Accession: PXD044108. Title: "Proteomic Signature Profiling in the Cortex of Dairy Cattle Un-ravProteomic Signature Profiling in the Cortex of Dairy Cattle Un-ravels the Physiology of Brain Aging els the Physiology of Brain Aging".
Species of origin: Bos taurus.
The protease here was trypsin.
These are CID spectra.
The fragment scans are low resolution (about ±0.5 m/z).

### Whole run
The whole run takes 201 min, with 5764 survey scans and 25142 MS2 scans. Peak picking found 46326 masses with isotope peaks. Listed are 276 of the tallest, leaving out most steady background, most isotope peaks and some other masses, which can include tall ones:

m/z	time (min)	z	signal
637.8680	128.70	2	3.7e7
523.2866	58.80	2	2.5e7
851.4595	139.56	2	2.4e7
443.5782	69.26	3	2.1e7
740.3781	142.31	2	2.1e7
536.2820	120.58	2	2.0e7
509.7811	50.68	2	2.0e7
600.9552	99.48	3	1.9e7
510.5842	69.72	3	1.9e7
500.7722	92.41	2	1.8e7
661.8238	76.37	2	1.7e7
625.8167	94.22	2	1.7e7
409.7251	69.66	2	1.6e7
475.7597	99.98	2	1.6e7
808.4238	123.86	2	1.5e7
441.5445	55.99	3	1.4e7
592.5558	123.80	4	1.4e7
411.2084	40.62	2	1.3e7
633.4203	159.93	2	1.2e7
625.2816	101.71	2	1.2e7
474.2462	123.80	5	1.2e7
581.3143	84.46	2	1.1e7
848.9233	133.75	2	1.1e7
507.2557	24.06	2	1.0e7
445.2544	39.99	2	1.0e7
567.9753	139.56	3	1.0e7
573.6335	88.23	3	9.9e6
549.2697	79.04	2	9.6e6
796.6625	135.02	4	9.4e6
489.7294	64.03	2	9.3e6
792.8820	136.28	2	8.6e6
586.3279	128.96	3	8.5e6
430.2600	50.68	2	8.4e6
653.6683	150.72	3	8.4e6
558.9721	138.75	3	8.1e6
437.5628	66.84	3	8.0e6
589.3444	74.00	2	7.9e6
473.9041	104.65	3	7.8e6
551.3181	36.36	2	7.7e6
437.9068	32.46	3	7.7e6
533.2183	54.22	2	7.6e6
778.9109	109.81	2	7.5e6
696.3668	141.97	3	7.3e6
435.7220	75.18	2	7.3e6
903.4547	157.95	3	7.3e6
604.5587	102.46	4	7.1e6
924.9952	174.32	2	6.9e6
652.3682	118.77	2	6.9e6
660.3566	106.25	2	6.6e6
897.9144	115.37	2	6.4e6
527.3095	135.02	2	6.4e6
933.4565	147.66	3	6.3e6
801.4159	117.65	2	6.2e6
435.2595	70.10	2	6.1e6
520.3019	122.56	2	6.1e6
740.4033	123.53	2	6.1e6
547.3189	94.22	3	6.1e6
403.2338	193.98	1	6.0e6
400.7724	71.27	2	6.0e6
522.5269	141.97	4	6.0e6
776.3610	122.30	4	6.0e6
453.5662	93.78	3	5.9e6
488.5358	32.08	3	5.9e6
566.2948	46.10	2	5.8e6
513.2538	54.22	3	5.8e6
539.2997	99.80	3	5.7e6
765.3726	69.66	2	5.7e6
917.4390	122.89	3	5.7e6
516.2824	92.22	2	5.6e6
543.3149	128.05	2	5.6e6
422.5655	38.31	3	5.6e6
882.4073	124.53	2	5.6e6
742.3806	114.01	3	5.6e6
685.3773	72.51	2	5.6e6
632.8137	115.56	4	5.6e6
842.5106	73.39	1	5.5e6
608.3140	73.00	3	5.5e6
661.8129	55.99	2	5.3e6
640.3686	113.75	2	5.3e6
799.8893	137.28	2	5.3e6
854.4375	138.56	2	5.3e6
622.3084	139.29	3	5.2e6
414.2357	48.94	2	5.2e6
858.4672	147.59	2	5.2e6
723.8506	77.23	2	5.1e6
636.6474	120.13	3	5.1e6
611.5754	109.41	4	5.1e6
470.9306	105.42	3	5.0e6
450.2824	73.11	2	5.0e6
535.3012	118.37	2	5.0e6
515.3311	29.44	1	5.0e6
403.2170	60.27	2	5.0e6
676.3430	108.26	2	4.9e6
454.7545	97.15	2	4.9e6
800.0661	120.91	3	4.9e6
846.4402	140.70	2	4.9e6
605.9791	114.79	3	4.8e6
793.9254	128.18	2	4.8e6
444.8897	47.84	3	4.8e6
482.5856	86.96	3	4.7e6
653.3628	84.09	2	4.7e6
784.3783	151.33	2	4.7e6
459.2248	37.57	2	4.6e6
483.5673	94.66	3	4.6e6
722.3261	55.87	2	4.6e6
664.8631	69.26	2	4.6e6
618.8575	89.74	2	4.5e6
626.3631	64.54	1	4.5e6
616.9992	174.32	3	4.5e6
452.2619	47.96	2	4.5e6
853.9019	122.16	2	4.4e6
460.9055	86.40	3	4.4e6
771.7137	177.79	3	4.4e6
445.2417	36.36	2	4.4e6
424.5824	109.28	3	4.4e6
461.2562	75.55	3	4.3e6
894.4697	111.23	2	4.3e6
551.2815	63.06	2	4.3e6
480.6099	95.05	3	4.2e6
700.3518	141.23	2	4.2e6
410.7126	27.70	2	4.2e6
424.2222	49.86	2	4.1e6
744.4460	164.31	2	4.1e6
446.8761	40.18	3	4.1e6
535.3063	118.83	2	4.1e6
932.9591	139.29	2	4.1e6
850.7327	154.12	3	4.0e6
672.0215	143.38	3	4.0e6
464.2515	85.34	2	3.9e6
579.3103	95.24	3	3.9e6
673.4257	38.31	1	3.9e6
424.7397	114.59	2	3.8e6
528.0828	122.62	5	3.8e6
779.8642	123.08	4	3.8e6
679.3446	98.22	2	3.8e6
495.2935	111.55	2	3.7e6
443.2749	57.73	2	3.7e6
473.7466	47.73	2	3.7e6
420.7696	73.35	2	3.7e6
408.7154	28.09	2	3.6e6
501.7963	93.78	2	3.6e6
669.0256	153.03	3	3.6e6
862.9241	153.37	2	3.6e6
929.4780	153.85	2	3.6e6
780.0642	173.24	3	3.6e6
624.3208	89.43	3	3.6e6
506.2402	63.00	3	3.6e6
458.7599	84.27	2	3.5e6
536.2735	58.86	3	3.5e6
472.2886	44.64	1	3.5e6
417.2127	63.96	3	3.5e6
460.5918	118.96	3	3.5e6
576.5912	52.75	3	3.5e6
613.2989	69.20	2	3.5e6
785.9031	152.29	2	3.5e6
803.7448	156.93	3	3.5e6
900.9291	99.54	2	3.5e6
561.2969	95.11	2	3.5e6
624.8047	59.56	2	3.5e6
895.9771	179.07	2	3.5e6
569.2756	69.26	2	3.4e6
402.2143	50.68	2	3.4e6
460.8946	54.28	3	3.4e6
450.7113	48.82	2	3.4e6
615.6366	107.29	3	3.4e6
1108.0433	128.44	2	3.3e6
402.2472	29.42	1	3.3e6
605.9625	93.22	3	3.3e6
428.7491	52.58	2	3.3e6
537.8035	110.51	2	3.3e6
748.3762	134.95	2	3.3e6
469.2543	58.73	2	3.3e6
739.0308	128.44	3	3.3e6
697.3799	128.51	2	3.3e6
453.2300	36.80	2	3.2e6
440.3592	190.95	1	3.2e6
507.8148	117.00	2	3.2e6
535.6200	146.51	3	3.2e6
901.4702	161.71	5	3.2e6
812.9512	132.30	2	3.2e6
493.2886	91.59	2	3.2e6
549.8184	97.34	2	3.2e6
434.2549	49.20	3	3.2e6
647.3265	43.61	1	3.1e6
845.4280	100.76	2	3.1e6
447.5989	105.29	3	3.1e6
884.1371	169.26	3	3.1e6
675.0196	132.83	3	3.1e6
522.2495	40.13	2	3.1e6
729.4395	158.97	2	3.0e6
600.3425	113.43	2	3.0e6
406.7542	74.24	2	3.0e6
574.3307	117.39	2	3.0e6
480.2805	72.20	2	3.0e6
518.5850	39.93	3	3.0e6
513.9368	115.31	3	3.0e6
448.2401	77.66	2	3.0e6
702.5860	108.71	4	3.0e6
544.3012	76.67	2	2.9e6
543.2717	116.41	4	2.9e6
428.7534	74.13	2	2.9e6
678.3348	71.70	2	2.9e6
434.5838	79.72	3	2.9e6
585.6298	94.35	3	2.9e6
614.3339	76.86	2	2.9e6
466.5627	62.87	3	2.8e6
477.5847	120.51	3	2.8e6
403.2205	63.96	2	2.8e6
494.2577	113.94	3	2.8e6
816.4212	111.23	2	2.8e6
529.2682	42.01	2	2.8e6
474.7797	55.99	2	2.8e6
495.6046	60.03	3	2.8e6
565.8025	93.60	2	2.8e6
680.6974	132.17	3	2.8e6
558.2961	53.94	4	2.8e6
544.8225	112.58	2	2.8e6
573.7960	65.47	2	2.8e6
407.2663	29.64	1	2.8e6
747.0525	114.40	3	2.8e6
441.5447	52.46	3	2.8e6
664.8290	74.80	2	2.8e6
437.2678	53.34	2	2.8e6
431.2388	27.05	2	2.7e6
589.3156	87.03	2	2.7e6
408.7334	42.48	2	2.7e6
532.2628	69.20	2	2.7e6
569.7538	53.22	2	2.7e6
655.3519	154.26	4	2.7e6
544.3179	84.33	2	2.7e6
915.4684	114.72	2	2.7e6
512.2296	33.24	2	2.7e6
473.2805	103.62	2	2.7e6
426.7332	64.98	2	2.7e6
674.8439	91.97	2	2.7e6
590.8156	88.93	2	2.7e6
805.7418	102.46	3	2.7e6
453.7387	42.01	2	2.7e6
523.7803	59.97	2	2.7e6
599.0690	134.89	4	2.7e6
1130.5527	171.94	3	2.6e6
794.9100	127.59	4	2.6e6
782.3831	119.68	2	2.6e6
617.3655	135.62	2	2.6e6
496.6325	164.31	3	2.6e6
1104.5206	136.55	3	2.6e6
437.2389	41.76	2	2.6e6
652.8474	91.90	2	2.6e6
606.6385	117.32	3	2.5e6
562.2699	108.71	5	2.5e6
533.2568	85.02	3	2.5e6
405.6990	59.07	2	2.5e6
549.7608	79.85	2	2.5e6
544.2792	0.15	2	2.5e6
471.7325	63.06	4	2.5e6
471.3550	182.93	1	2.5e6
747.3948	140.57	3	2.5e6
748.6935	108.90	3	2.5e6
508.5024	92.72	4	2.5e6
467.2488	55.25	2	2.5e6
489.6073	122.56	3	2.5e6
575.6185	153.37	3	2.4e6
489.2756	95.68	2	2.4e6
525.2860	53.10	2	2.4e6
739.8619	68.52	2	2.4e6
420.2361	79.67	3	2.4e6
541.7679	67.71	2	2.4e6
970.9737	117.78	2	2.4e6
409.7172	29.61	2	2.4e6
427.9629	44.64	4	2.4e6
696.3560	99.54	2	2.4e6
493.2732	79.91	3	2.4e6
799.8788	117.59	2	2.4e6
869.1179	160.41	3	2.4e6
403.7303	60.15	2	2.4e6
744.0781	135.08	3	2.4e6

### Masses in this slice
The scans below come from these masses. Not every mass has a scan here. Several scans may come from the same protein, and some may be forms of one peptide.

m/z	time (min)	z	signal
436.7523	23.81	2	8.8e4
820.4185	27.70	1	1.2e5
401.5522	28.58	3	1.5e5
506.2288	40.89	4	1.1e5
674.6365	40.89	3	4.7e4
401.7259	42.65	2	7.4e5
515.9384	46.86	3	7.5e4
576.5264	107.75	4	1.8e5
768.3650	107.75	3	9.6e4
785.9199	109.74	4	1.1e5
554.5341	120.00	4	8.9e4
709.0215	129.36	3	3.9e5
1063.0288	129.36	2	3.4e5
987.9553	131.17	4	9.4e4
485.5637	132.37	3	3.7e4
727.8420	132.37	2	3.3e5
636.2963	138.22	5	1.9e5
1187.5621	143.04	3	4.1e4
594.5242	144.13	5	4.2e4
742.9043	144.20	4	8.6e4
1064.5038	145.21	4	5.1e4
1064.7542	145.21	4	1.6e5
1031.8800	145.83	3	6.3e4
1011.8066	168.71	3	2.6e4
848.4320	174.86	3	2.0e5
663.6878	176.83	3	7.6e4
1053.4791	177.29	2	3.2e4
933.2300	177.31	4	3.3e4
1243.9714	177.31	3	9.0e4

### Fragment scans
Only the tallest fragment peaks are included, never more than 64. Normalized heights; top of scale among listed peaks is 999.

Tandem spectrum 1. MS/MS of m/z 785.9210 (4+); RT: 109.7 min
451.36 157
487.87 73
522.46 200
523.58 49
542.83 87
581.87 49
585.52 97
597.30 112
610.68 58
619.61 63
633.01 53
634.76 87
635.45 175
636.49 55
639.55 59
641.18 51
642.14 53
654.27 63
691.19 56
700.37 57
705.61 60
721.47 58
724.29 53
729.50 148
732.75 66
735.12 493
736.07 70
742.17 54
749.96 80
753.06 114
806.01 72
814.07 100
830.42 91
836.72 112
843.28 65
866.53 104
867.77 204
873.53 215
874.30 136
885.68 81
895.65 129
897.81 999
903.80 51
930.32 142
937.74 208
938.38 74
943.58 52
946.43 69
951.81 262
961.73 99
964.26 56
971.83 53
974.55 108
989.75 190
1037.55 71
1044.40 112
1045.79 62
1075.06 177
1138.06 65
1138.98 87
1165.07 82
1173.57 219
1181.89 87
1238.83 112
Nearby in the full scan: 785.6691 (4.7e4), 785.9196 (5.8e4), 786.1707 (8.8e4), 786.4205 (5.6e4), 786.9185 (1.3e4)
Peak assignments:
mz,ion
451.36,y3
522.46,y4
523.58,y4 isotope
635.45,y5
636.49,y5 isotope
735.12,b20^3
866.53,y7
895.65,b16^2
897.81,b25^3
937.74,y8
989.75,b27^3
1075.06,y19^2
1238.83,y11
ID: NSKPIHTTILN[+0.9840]PHVHVIGEDAAC[+57.0215]IAYIR [60%] / NSKPIHTTILNPHVHVIGEDAAC[+57.0215]IAYIR with an M+1 precursor [10%] / N[+0.9840]SKPIHTTILNPHVHVIGEDAAC[+57.0215]IAYIR [5%]
Source protein: Calcium/calmodulin-dependent protein kinase type II subunit beta (CAMK2B, Q3MHJ9), if the peptide is right

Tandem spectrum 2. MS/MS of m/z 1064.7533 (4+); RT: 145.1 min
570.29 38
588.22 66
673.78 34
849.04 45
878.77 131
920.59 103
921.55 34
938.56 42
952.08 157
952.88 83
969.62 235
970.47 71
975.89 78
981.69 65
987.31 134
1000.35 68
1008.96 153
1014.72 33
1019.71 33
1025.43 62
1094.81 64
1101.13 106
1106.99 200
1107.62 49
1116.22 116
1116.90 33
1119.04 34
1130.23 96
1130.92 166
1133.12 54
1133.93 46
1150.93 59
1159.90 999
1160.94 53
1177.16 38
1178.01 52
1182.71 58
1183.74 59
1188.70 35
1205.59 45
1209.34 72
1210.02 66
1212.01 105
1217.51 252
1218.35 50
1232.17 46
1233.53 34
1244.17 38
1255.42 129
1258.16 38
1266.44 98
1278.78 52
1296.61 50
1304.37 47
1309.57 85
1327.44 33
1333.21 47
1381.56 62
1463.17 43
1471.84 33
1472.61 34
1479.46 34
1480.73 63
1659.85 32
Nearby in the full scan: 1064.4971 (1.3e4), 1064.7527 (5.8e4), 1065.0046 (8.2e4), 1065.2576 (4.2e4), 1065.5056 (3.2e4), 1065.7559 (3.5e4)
Peak assignments:
mz,ion
588.22,b7-18
878.77,y15^2
938.56,b10
969.62,b19^2
1008.96,y17^2
1101.13,y29-18^3
1106.99,y29^3
1130.92,y30^3
1159.90,y20^2
1177.16,b23^2
1182.71,b12
1255.42,y33^3
1266.44,y22^2
1296.61,b13
1309.57,y34^3
1480.73,y26^2
ID: GGSGAYITC[+57.0215]APFNPTTENVSTNIFPLLEDHTSEN[+0.9840]KTDEK [45%] / GGSGAYITC[+57.0215]APFNPTTENVSTN[+0.9840]IFPLLEDHTSENKTDEK [20%] / GGSGAYITC[+57.0215]APFNPTTEN[+0.9840]VSTNIFPLLEDHTSENKTDEK [5%] / GGSGAYITC[+57.0215]APFNPTTENVSTNIFPLLEDHTSENKTDEK with an M+1 precursor [5%]
Source protein: Reticulon (RTN4, F1N405), if the peptide is right

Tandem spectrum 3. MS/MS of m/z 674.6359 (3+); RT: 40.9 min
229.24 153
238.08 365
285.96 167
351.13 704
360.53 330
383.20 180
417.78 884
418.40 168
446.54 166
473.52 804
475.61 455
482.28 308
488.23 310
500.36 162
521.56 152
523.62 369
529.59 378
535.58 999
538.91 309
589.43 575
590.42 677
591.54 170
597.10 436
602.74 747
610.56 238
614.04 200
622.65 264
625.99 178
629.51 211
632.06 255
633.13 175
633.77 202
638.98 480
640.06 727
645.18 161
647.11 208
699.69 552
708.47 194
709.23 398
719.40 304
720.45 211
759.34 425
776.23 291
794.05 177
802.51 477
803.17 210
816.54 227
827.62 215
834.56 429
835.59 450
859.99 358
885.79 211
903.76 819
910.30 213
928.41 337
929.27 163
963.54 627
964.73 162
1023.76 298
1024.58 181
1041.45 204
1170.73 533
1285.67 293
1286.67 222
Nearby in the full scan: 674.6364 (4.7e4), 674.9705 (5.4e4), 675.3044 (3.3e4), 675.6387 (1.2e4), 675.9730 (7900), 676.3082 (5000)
Peak assignments:
mz,ion
229.24,y2-17
360.53,y6^2
417.78,y7^2
475.61,y4
482.28,y8^2
488.23,b5-18
521.56,b10-18^2
535.58,y14^3
538.91,y9^2
589.43,y10^2
590.42,y5
591.54,y5 isotope
602.74,y16^3
632.06,y17^3
640.06,y11^2
708.47,y12^2
719.40,y6
759.34,y13^2
802.51,y14^2
834.56,y7
859.99,y15^2
903.76,y16^2
963.54,y8
964.73,y8 isotope
1285.67,b12-18
1286.67,b12-18 isotope
ID: ESSDSTHTTIEDEDTKAR [99%]
Source protein: Calcium/calmodulin-dependent protein kinase type II subunit beta (CAMK2B, Q3MHJ9)

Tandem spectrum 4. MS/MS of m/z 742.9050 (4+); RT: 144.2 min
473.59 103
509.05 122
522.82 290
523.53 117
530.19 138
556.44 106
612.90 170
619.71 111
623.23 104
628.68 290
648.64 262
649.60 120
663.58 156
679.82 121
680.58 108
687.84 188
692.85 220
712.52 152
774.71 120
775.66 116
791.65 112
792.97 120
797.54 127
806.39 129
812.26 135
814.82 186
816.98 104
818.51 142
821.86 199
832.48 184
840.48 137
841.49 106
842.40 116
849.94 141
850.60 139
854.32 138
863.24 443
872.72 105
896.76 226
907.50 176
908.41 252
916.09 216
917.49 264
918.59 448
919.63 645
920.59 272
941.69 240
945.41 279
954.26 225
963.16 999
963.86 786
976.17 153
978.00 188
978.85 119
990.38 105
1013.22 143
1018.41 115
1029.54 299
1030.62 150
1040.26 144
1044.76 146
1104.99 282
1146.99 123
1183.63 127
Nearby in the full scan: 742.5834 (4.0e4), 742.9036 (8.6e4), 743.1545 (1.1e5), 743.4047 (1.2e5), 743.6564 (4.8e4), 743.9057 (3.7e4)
Peak assignments:
mz,ion
473.59,b8^2
648.64,y6
649.60,y6 isotope
792.97,b14^2
832.48,b7
863.24,y15^2
918.59,y24^3
919.63,y16^2
945.41,b8
963.16,y17^2
976.17,b17^2
1040.26,b18^2
ID: SKDKEEDLVSLNILHTQQELSTVLTK [99%]
Source protein: Reticulon (RTN4, F1N405)

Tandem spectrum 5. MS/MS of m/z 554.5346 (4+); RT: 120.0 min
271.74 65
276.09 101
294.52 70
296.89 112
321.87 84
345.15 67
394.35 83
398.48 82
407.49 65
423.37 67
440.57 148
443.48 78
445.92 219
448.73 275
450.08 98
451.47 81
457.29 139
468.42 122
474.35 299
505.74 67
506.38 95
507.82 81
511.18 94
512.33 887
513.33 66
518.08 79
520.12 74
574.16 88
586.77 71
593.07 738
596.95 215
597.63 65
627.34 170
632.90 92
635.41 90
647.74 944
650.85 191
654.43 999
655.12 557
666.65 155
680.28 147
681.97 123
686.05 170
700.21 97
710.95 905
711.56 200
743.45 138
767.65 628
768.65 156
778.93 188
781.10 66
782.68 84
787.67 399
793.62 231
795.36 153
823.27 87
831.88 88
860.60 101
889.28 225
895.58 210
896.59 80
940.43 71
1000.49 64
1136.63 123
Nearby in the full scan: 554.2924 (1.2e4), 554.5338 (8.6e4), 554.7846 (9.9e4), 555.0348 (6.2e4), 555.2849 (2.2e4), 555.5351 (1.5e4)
Peak assignments:
mz,ion
276.09,b2
321.87,y6^2
345.15,y3
398.48,y11^3 or b6^2
468.42,y8^2 or y13-18^3
512.33,y14^3 or b8^2
518.08,y9^2
574.16,y15^3
593.07,y16^3
596.95,y11^2
647.74,y17^3
654.43,y12^2
710.95,y13^2
767.65,y14^2
787.67,b13^2
795.36,b6
860.60,y15^2
889.28,y16^2
ID: C[+57.0215]DYGWLLDASVRHPVTVAR [99%]
Source protein: Versican core protein (VCAN, P81282)

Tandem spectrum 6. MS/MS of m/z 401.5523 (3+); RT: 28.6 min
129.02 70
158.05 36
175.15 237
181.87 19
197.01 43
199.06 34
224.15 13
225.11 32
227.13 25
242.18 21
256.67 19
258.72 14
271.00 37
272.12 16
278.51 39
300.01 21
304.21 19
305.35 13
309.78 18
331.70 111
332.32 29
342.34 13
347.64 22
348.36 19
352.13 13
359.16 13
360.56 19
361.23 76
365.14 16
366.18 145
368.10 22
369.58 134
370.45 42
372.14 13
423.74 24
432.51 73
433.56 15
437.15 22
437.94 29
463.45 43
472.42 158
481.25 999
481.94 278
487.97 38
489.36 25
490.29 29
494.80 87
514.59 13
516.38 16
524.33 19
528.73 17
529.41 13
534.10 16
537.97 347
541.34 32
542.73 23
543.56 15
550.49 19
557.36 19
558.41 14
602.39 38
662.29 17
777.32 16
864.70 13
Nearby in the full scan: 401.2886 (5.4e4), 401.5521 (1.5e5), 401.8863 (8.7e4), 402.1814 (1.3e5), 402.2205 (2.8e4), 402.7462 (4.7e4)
Peak assignments:
mz,ion
158.05,y1-17
175.15,y1
225.11,b2-17
242.18,b2
331.70,y5^2
472.42,y8-18^2
481.25,y8^2
537.97,y9^2
541.34,b5
ID: KLPSDTEKER [99%]
Source protein: Reticulon (RTN4, F1N405)

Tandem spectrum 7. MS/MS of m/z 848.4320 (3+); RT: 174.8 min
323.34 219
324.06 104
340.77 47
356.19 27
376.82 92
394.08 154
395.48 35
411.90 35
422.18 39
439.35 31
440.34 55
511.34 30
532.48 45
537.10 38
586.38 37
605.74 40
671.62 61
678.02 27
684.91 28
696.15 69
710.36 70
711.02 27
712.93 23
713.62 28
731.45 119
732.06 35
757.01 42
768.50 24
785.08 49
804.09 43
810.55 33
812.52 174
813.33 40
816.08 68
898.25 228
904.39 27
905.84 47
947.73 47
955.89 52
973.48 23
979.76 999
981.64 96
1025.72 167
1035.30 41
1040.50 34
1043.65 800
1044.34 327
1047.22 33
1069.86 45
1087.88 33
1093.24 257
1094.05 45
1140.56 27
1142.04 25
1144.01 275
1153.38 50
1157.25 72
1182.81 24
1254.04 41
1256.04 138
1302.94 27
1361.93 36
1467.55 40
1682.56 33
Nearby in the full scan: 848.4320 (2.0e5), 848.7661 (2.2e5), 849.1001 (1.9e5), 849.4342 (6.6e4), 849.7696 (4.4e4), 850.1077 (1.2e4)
Peak assignments:
mz,ion
586.38,b5
678.02,y11^2
731.45,b6-18
785.08,y13^2
810.55,b14^2
898.25,y15^2
979.76,y16^2
1025.72,y8
1043.65,y17^2
1093.24,y18^2
1140.56,y9
1144.01,y19^2
ID: EQTVQYILTLVDDTLQENHQR [99%]
Source protein: V-type proton ATPase subunit H (ATP6V1H, O46563)

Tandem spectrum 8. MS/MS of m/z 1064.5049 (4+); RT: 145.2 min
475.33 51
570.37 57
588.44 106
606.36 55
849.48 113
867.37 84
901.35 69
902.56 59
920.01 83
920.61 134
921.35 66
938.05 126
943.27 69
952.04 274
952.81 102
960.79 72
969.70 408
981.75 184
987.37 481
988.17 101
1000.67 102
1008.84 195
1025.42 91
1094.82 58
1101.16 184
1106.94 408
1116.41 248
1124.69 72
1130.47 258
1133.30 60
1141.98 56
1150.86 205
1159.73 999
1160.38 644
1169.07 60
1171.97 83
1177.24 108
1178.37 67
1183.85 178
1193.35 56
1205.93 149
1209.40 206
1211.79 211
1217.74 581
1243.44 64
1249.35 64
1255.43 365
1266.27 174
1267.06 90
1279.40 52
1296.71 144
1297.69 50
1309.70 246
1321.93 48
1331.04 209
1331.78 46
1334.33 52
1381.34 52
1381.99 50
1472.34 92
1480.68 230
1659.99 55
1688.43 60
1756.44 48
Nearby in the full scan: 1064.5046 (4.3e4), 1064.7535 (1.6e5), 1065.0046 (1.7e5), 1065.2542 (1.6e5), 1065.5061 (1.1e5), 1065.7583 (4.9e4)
Peak assignments:
mz,ion
606.36,b7
849.48,b9-18
867.37,b9
920.01,b18^2
952.04,y16^2
969.70,b19^2
987.37,y26^3
1008.84,y17^2
1025.42,y27^3
1106.94,y29^3
1116.41,y19^2
1130.47,y30^3
1159.73,y20^2
1177.24,b23^2
1183.85,y31^3
1209.40,y21^2
1255.43,b35^3
1266.27,y22^2
1279.40,b13-17
1296.71,b13
1297.69,b13 isotope
1309.70,y34^3
1331.04,y23^2
1480.68,y26^2
ID: GGSGAYITC[+57.0215]APFNPTTENVSTNIFPLLEDHTSENKTDEK [90%]
Source protein: Reticulon (RTN4, F1N405)

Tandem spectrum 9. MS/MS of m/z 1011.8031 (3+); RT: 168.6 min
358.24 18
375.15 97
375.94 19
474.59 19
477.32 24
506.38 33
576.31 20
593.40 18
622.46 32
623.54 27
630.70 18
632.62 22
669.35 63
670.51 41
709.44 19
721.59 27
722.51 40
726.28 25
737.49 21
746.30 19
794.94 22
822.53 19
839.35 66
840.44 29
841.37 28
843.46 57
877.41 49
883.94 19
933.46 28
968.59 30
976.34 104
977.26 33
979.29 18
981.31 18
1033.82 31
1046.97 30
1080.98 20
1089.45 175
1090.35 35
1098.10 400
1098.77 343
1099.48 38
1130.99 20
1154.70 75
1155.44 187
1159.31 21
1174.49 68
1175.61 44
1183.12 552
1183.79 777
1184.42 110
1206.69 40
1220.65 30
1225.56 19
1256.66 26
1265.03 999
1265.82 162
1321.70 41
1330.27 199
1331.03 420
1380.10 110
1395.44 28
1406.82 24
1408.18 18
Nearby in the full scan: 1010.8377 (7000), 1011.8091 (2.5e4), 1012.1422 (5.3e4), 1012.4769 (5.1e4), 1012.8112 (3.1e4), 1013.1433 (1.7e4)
Peak assignments:
mz,ion
375.15,b3
506.38,b4
622.46,y4
669.35,b5
726.28,b6
839.35,b7
840.44,b7 isotope
877.41,y7
968.59,b8
976.34,y17^2
1033.82,y18^2
1089.45,y19-18^2 or y19-17^2
1098.10,y19^2
1154.70,y20^2
1183.12,y21^2
1184.42,b10
1265.03,y22^2
1330.27,y23^2
1380.10,y24^2
1406.82,y12
ID: C[+57.0215]DVMYGIEDTQDTVSLTVEGVVFHYR [99%]
Source protein: Versican core protein (VCAN, P81282)

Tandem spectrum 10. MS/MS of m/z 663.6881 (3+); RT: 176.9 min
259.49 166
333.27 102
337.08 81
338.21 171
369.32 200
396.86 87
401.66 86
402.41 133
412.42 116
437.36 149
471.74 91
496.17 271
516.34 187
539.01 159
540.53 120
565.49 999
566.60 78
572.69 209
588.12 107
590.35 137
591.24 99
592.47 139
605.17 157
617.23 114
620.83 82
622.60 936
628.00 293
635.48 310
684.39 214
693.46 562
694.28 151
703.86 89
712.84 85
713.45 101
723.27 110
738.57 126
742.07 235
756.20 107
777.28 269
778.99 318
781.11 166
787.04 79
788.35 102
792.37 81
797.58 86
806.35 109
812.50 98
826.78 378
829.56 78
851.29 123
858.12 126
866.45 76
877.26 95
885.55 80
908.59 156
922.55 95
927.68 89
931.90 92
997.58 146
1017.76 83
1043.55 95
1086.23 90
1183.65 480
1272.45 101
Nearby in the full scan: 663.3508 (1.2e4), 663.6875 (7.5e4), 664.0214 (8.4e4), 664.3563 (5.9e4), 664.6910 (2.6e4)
Peak assignments:
mz,ion
338.21,y2
437.36,y3
565.49,y5
566.60,y5 isotope
592.47,b11^2
622.60,y6
684.39,b13^2
693.46,y7
694.28,y7 isotope
712.84,b14^2
738.57,y14^2 or b7-18
777.28,b16^2
778.99,y15-18^2
806.35,y8
826.78,b17^2
866.45,y17^2
997.58,b10
1183.65,b11
ID: EEGVVLEAVAWLAGGAVYR [99%]
Source protein: Immunoglobulin superfamily member 8 (IGSF8, F1MTR4)

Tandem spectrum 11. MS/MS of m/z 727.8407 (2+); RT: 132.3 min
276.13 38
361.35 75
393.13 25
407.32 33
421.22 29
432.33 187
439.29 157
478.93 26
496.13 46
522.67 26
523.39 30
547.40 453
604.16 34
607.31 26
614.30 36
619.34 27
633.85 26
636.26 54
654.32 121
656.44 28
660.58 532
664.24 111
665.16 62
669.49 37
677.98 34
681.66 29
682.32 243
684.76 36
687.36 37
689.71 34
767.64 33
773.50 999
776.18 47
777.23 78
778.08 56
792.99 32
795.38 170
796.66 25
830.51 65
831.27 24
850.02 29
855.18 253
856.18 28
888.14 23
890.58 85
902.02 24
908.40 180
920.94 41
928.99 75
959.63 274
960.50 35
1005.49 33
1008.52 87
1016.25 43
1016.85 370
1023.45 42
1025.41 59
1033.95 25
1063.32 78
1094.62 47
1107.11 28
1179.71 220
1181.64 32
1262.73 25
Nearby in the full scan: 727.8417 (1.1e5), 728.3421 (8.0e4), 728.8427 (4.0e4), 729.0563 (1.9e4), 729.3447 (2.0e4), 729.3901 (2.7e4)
Peak assignments:
mz,ion
276.13,b2
361.35,y3
421.22,b3-18
432.33,y4
439.29,b3
547.40,y5
654.32,a5
660.58,y6
664.24,b5-18
665.16,b5-18 isotope
682.32,b5
773.50,y7
795.38,b6
890.58,b7-18
908.40,b7
959.63,y8
960.50,y8 isotope
1005.49,b8-18
1016.85,y9
1023.45,b8
1094.62,b9
1179.71,y10
1181.64,b10
1262.73,b11-18
ID: C[+57.0215]DYGWLLDASVR [99%]
Source protein: Versican core protein (VCAN, P81282)

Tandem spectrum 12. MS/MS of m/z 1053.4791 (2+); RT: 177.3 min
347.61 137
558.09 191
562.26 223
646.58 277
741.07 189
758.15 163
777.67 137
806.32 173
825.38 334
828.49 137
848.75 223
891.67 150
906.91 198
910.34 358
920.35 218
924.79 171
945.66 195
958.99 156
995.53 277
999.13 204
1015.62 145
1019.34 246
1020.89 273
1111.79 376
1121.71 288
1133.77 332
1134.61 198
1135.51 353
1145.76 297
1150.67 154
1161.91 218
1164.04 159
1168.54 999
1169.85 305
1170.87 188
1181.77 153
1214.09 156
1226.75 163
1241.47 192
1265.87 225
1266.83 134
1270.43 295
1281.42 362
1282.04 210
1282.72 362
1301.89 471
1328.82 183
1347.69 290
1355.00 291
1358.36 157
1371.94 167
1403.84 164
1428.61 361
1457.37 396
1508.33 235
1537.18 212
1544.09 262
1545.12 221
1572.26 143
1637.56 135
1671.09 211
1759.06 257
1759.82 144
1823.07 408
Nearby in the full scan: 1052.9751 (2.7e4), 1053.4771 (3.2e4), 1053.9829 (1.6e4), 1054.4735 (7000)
Peak assignments:
mz,ion
562.26,b5
646.58,y6
777.67,y7
806.32,b7-18
924.79,y8
1150.67,y10-18
1168.54,y10
1181.77,b10
1281.42,y11
1328.82,b11
1428.61,y12
ID: GPEYDDFLDEFMEAVSLK with an M+1 precursor [90%]
Source protein: Malic enzyme (ME1, B8Y898)

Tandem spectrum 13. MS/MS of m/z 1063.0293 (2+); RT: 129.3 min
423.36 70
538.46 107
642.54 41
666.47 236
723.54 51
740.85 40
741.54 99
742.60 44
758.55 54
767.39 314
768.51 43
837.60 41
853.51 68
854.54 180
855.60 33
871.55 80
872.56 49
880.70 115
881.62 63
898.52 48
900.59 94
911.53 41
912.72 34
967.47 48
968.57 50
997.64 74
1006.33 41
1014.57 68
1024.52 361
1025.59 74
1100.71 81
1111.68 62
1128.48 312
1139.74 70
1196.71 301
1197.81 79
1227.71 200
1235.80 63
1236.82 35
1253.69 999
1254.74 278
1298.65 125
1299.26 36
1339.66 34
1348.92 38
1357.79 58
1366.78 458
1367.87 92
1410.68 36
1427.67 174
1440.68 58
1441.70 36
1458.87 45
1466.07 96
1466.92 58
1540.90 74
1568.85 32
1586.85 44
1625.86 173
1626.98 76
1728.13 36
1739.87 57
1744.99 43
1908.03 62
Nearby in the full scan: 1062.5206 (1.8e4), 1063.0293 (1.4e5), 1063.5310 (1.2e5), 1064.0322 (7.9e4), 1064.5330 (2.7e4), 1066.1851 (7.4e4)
Peak assignments:
mz,ion
880.70,b8-18
898.52,b8
900.59,y8
1014.57,y9
1111.68,b10
1128.48,y10
1227.71,y11
1298.65,y12
1410.68,y13-17
1427.67,y13
1540.90,y14
1744.99,b16
1908.03,b17
ID: ITEQLIEAVNNGDFEAYAK [99%]
Source protein: Calcium/calmodulin-dependent protein kinase type II subunit beta (CAMK2B, Q3MHJ9)

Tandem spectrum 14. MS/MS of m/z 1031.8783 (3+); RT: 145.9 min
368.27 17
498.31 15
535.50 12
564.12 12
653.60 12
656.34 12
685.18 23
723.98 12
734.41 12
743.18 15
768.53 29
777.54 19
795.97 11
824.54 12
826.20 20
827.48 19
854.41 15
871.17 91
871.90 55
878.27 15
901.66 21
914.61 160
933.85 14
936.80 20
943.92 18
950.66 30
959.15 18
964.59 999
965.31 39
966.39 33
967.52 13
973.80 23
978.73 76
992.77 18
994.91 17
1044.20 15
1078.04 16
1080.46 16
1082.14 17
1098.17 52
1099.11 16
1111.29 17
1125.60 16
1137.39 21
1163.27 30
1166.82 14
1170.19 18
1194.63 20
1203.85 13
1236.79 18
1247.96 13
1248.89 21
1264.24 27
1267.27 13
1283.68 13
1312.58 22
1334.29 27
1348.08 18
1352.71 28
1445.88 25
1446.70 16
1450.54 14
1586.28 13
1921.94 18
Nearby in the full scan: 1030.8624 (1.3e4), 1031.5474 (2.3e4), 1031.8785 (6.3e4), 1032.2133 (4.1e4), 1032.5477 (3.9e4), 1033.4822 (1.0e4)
Peak assignments:
mz,ion
768.53,b7
871.17,y17^2
914.61,y18^2
978.73,y20^2
1137.39,b10
1163.27,y23^2
1194.63,b11
1352.71,b13
ID: ADIVQQLLQQGASPNAATTSGYTPLHLAAR with an M+1 precursor [80%] / ADIVQQLLQQGASPN[+0.9840]AATTSGYTPLHLAAR [5%]
Source protein: Ankyrin 3 (ANK3, A0AAA9RXF1)

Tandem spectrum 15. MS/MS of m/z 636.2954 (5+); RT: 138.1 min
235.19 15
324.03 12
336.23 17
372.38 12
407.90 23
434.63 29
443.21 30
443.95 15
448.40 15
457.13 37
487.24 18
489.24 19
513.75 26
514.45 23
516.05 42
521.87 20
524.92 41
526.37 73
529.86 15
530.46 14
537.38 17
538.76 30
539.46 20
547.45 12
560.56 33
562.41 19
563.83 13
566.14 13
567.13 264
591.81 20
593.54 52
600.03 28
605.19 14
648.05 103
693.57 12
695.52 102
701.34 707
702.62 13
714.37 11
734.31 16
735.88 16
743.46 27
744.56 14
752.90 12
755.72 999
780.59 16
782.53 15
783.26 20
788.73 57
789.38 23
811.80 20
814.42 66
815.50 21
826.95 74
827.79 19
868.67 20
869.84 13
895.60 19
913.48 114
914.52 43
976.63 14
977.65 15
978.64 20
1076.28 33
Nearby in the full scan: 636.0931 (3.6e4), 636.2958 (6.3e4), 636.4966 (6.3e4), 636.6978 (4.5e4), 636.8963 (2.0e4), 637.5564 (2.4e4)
Peak assignments:
mz,ion
407.90,b7^2
538.76,b9^2
560.56,y15^3
593.54,y16^3
600.03,y11^2
648.05,y17^3
701.34,y18^3
755.72,y19^3
814.42,b7
815.50,b7 isotope
826.95,y21^3
913.48,b8
914.52,b8 isotope
ID: APHETYDVYC[+57.0215]YVDHLDGDVFHITAPNK with an M+1 precursor [95%]
Source protein: Versican core protein (VCAN, P81282)

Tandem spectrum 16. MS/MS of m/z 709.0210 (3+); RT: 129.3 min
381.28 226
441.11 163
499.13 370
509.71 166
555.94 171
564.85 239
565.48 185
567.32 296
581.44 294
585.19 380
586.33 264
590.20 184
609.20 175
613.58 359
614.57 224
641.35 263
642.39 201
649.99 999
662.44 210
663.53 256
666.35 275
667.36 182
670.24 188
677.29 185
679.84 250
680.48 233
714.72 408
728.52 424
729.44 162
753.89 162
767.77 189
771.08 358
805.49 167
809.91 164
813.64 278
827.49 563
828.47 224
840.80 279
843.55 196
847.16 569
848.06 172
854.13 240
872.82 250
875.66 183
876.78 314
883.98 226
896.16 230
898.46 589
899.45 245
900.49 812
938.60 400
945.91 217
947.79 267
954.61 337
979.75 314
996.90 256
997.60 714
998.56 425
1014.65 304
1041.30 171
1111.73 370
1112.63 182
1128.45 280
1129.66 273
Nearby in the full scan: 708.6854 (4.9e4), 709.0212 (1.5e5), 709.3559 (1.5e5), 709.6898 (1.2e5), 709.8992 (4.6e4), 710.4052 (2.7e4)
Same neutral mass as scan 13, in a different charge state and at about the same time. The peaks in common include scan 13's b8, b10, y8, y9 and y10.
Peak assignments:
mz,ion
381.28,y3
564.85,y10^2
567.32,b5-18
581.44,y5
585.19,b5
613.58,b11^2
649.99,y12^2
680.48,b6-18
714.72,y13^2
728.52,y6
729.44,y6 isotope
771.08,y14^2
827.49,b7 or y15^2
843.55,y7
898.46,b8
899.45,b8 isotope
900.49,y8
954.61,b17^2
997.60,b9
998.56,b9 isotope
1014.65,y9
1111.73,b10
1112.63,b10 isotope
1128.45,y10
ID: ITEQLIEAVNNGDFEAYAK [99%]
Source protein: Calcium/calmodulin-dependent protein kinase type II subunit beta (CAMK2B, Q3MHJ9)

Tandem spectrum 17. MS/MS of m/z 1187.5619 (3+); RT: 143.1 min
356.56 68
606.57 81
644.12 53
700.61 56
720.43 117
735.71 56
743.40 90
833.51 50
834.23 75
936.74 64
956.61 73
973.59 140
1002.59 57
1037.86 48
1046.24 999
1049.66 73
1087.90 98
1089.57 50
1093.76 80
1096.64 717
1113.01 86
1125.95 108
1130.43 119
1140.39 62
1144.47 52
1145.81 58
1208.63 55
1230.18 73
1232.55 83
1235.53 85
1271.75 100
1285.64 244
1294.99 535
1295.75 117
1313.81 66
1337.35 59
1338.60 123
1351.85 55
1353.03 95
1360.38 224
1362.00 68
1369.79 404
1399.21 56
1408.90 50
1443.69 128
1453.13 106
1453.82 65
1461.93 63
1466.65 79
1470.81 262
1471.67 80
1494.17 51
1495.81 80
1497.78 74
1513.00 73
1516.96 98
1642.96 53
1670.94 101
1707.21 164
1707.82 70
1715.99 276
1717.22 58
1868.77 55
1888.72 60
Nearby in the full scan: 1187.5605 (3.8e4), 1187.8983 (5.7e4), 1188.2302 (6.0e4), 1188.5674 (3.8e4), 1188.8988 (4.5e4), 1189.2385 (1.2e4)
Peak assignments:
mz,ion
606.57,y6
720.43,y7
833.51,y8
956.61,b9-17
973.59,b9
1046.24,y19^2
1049.66,y10
1096.64,y20^2
1285.64,y24-18^2
1294.99,y24^2
1338.60,y12
1360.38,y25^2
1369.79,b13
1443.69,y27-18^2
1453.13,y27^2
1453.82,b14-17
1470.81,b14
1471.67,b14 isotope
1707.82,b32^2
ID: VTEEVVANMPEGLTPDLVQEAC[+57.0215]ESELNEATGTK [90%]
Source protein: Reticulon (RTN4, F1N405)

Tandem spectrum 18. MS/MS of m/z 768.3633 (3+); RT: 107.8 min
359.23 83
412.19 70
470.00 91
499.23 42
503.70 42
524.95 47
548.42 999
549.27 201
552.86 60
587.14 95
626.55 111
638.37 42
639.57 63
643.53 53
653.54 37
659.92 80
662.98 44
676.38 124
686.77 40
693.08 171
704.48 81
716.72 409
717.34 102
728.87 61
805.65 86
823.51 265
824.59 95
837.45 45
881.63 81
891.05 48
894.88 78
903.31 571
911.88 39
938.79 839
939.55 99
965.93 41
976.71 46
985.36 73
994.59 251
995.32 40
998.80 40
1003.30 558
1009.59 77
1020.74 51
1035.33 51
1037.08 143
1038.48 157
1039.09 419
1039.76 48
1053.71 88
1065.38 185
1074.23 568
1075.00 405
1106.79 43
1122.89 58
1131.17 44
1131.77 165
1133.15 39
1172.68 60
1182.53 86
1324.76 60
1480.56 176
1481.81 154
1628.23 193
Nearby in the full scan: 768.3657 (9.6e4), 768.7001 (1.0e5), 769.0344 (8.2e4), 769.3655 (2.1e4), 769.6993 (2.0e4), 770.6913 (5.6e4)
Peak assignments:
mz,ion
359.23,b8^2
412.19,y6^2
470.00,y7^2
499.23,b6
548.42,y4
549.27,y4 isotope
587.14,y9^2
676.38,y5
693.08,y17^3
716.72,y18^3
717.34,b8
805.65,b15-18^2 or y6-18
823.51,y6
824.59,y6 isotope
903.31,y14^2
938.79,y15^2
1003.30,y16^2
1009.59,y8
1038.48,y17^2
1065.38,b19^2 or y18-18^2
1074.23,y18^2
1131.77,b11
1172.68,y9
1480.56,b14
ID: GVAAEASMREEYADFKPFER [99%]
Source protein: Reticulon (RTN4, F1N405)

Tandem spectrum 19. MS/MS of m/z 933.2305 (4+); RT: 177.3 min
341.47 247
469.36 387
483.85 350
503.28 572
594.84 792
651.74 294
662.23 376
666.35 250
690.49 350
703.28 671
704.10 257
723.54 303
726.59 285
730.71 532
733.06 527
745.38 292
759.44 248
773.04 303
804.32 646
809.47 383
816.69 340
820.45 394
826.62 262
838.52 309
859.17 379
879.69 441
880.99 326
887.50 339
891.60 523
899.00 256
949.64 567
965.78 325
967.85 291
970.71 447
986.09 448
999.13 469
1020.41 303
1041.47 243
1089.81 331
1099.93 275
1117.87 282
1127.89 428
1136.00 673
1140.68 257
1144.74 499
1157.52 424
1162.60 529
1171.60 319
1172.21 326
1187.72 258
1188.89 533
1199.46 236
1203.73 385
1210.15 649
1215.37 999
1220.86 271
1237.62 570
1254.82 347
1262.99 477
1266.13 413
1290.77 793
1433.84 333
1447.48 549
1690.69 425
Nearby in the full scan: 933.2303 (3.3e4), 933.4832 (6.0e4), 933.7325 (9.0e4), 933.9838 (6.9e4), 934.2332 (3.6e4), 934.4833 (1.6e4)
Peak assignments:
mz,ion
651.74,y13^2
726.59,b7
804.32,y8
816.69,y17^2
880.99,y18^2
891.60,y9
1136.00,y23^2 or b22^2
1171.60,b23^2
1188.89,y12
1215.37,b24^2
ID: EQPGNTVSAGQEDFPSVLLETAASLPSLSPLSAAAFK [90%]
Source protein: Reticulon (RTN4, F1N405)

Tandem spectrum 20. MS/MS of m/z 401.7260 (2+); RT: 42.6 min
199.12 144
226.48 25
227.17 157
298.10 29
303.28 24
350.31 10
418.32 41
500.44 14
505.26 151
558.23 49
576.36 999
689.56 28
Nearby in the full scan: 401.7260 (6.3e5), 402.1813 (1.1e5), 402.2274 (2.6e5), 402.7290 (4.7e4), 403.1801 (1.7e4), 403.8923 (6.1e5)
Peak assignments:
mz,ion
199.12,a2
227.17,b2
298.10,b3
303.28,y3
418.32,y4
500.44,b5
505.26,y5
558.23,y6-18
576.36,y6
689.56,y7
ID: LLASDAGR [99%]
Source protein: Versican core protein (VCAN, P81282)

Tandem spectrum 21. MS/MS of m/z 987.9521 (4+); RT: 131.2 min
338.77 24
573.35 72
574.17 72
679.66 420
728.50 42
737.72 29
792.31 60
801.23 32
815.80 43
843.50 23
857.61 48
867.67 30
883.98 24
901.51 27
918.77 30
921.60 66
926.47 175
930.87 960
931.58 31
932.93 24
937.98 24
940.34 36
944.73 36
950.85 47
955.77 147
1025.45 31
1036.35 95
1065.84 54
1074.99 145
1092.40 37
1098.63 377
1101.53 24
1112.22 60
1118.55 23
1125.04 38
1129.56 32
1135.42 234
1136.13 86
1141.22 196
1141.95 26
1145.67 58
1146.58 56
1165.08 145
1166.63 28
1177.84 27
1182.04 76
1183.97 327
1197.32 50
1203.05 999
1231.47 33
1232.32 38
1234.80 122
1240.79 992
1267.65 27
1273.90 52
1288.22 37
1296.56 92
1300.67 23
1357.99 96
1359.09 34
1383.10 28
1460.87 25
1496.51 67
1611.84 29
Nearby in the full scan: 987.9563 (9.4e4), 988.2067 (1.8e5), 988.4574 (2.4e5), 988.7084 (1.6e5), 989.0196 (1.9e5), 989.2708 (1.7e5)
Peak assignments:
mz,ion
573.35,y10^2
679.66,y12^2
728.50,b8
843.50,b9
857.61,y15^2
940.34,b10-18
1025.45,b20^2
1036.35,y27^3
1098.63,y29^3
1118.55,b21^2
1141.22,y30^3
1145.67,y10
1183.97,y32^3
1296.56,b24^2
1357.99,y12
1359.09,y12 isotope
1460.87,y25^2
ID: MVLGGAQADDAGTYHC[+57.0215]TATEWIQDPDGSWAQIAEKR [90%]
Source protein: Immunoglobulin superfamily member 8 (IGSF8, F1MTR4)

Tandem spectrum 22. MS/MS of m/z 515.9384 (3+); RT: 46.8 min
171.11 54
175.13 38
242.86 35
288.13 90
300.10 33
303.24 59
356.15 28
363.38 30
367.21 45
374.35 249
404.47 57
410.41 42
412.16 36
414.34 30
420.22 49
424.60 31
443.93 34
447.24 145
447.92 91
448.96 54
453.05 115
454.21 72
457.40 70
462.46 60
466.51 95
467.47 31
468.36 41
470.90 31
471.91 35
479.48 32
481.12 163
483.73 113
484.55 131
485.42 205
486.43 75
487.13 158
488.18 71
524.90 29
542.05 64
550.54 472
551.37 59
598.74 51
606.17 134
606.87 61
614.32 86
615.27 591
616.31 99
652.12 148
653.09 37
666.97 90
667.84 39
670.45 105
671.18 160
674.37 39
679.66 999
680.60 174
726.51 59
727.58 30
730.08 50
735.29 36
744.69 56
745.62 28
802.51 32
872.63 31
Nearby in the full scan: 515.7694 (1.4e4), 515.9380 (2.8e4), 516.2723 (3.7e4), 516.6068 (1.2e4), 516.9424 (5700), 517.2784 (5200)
Peak assignments:
mz,ion
171.11,b2-18
175.13,y1
303.24,y3
374.35,y4
447.24,b4
466.51,b8^2
485.42,y5-17
486.43,y5-17 isotope
487.13,y13^3
550.54,y10^2
615.27,y6 or y11^2
670.45,y12-18^2
674.37,b6
679.66,y12^2
730.08,y13^2
802.51,b7
872.63,y8
ID: STEEARKELQAAGR [99%]
Source protein: Glucose-6-phosphate isomerase (GPI, Q3ZBD7)

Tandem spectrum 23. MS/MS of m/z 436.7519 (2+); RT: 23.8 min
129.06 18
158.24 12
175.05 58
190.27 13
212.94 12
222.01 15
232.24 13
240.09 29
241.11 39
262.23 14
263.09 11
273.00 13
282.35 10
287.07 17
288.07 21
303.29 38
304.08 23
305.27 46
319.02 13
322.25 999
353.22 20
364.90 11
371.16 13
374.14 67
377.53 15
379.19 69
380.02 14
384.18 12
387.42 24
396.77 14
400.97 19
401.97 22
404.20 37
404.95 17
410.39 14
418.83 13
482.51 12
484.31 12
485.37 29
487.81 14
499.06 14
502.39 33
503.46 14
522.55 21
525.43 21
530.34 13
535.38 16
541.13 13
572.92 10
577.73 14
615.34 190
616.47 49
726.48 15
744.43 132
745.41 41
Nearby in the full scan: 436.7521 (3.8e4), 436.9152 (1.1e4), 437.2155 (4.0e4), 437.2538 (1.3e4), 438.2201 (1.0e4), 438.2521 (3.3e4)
Compared with scan 22, the neutral mass is about 673.30 Da lighter. Shared peaks include that scan's y1, y3 and y4.
Peak assignments:
mz,ion
175.05,y1
240.09,b2-18
241.11,b2-17
303.29,y3
374.14,y4
485.37,y5-17
502.39,y5
503.46,y5 isotope
615.34,y6
616.47,y6 isotope
744.43,y7
745.41,y7 isotope
ID: KELQAAGR [99%]
Source protein: Glucose-6-phosphate isomerase (GPI, Q3ZBD7)

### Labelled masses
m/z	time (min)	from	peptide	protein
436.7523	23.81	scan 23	KELQAAGR	GPI
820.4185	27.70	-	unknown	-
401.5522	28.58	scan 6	KLPSDTEKER	RTN4
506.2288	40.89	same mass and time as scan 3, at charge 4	ESSDSTHTTIEDEDTKAR	CAMK2B
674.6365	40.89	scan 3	ESSDSTHTTIEDEDTKAR	CAMK2B
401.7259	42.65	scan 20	LLASDAGR	VCAN
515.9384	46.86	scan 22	STEEARKELQAAGR	GPI
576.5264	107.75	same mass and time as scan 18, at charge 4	GVAAEASMREEYADFKPFER	RTN4
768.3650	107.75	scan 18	GVAAEASMREEYADFKPFER	RTN4
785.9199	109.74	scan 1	NSKPIHTTILN[+0.9840]PHVHVIGEDAAC[+57.0215]IAYIR (uncertain)	CAMK2B, if the peptide is right
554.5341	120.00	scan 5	C[+57.0215]DYGWLLDASVRHPVTVAR	VCAN
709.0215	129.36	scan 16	ITEQLIEAVNNGDFEAYAK	CAMK2B
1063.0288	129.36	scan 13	ITEQLIEAVNNGDFEAYAK	CAMK2B
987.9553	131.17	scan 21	MVLGGAQADDAGTYHC[+57.0215]TATEWIQDPDGSWAQIAEKR	IGSF8
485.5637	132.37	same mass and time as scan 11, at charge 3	C[+57.0215]DYGWLLDASVR	VCAN
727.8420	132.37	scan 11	C[+57.0215]DYGWLLDASVR	VCAN
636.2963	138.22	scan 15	APHETYDVYC[+57.0215]YVDHLDGDVFHITAPNK with an M+1 precursor	VCAN
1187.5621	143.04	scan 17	VTEEVVANMPEGLTPDLVQEAC[+57.0215]ESELNEATGTK	RTN4
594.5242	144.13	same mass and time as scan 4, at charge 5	SKDKEEDLVSLNILHTQQELSTVLTK	RTN4
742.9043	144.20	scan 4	SKDKEEDLVSLNILHTQQELSTVLTK	RTN4
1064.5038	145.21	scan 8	GGSGAYITC[+57.0215]APFNPTTENVSTNIFPLLEDHTSENKTDEK	RTN4
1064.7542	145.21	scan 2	GGSGAYITC[+57.0215]APFNPTTENVSTNIFPLLEDHTSEN[+0.9840]KTDEK (only a guess)	RTN4, if the peptide is right
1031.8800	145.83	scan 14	ADIVQQLLQQGASPNAATTSGYTPLHLAAR with an M+1 precursor (uncertain)	ANK3
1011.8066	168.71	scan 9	C[+57.0215]DVMYGIEDTQDTVSLTVEGVVFHYR	VCAN
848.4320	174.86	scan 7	EQTVQYILTLVDDTLQENHQR	ATP6V1H
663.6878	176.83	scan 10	EEGVVLEAVAWLAGGAVYR	IGSF8
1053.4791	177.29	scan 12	GPEYDDFLDEFMEAVSLK with an M+1 precursor	ME1
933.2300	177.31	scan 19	EQPGNTVSAGQEDFPSVLLETAASLPSLSPLSAAAFK	RTN4
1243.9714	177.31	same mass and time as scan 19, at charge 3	EQPGNTVSAGQEDFPSVLLETAASLPSLSPLSAAAFK	RTN4

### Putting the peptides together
- Scans 3, 13 and 16: 2 peptides of Calcium/calmodulin-dependent protein kinase type II subunit beta (CAMK2B, Q3MHJ9). These scans cover residues 393-410 and 417-435 of its 542 residues. Scan 1 may belong here too.
- Scans 4, 6, 8, 17, 18 and 19: 6 peptides of Reticulon (RTN4, F1N405). These scans cover residues 218-254, 334-359, 381-400, 465-503, 546-578 and 988-997 of its 1230 residues. Scan 2 may belong here too.
- Scans 5, 9, 11, 15 and 20: 5 peptides of Versican core protein (VCAN, P81282). These scans cover residues 121-128, 131-156, 235-261 and 295-313 of its 3381 residues.
- Scans 10 and 21: 2 peptides of Immunoglobulin superfamily member 8 (IGSF8, F1MTR4). These scans cover residues 252-287 and 433-451 of its 610 residues.
- Scans 22 and 23: 2 peptides of Glucose-6-phosphate isomerase (GPI, Q3ZBD7). These scans cover residues 441-454 of its 557 residues.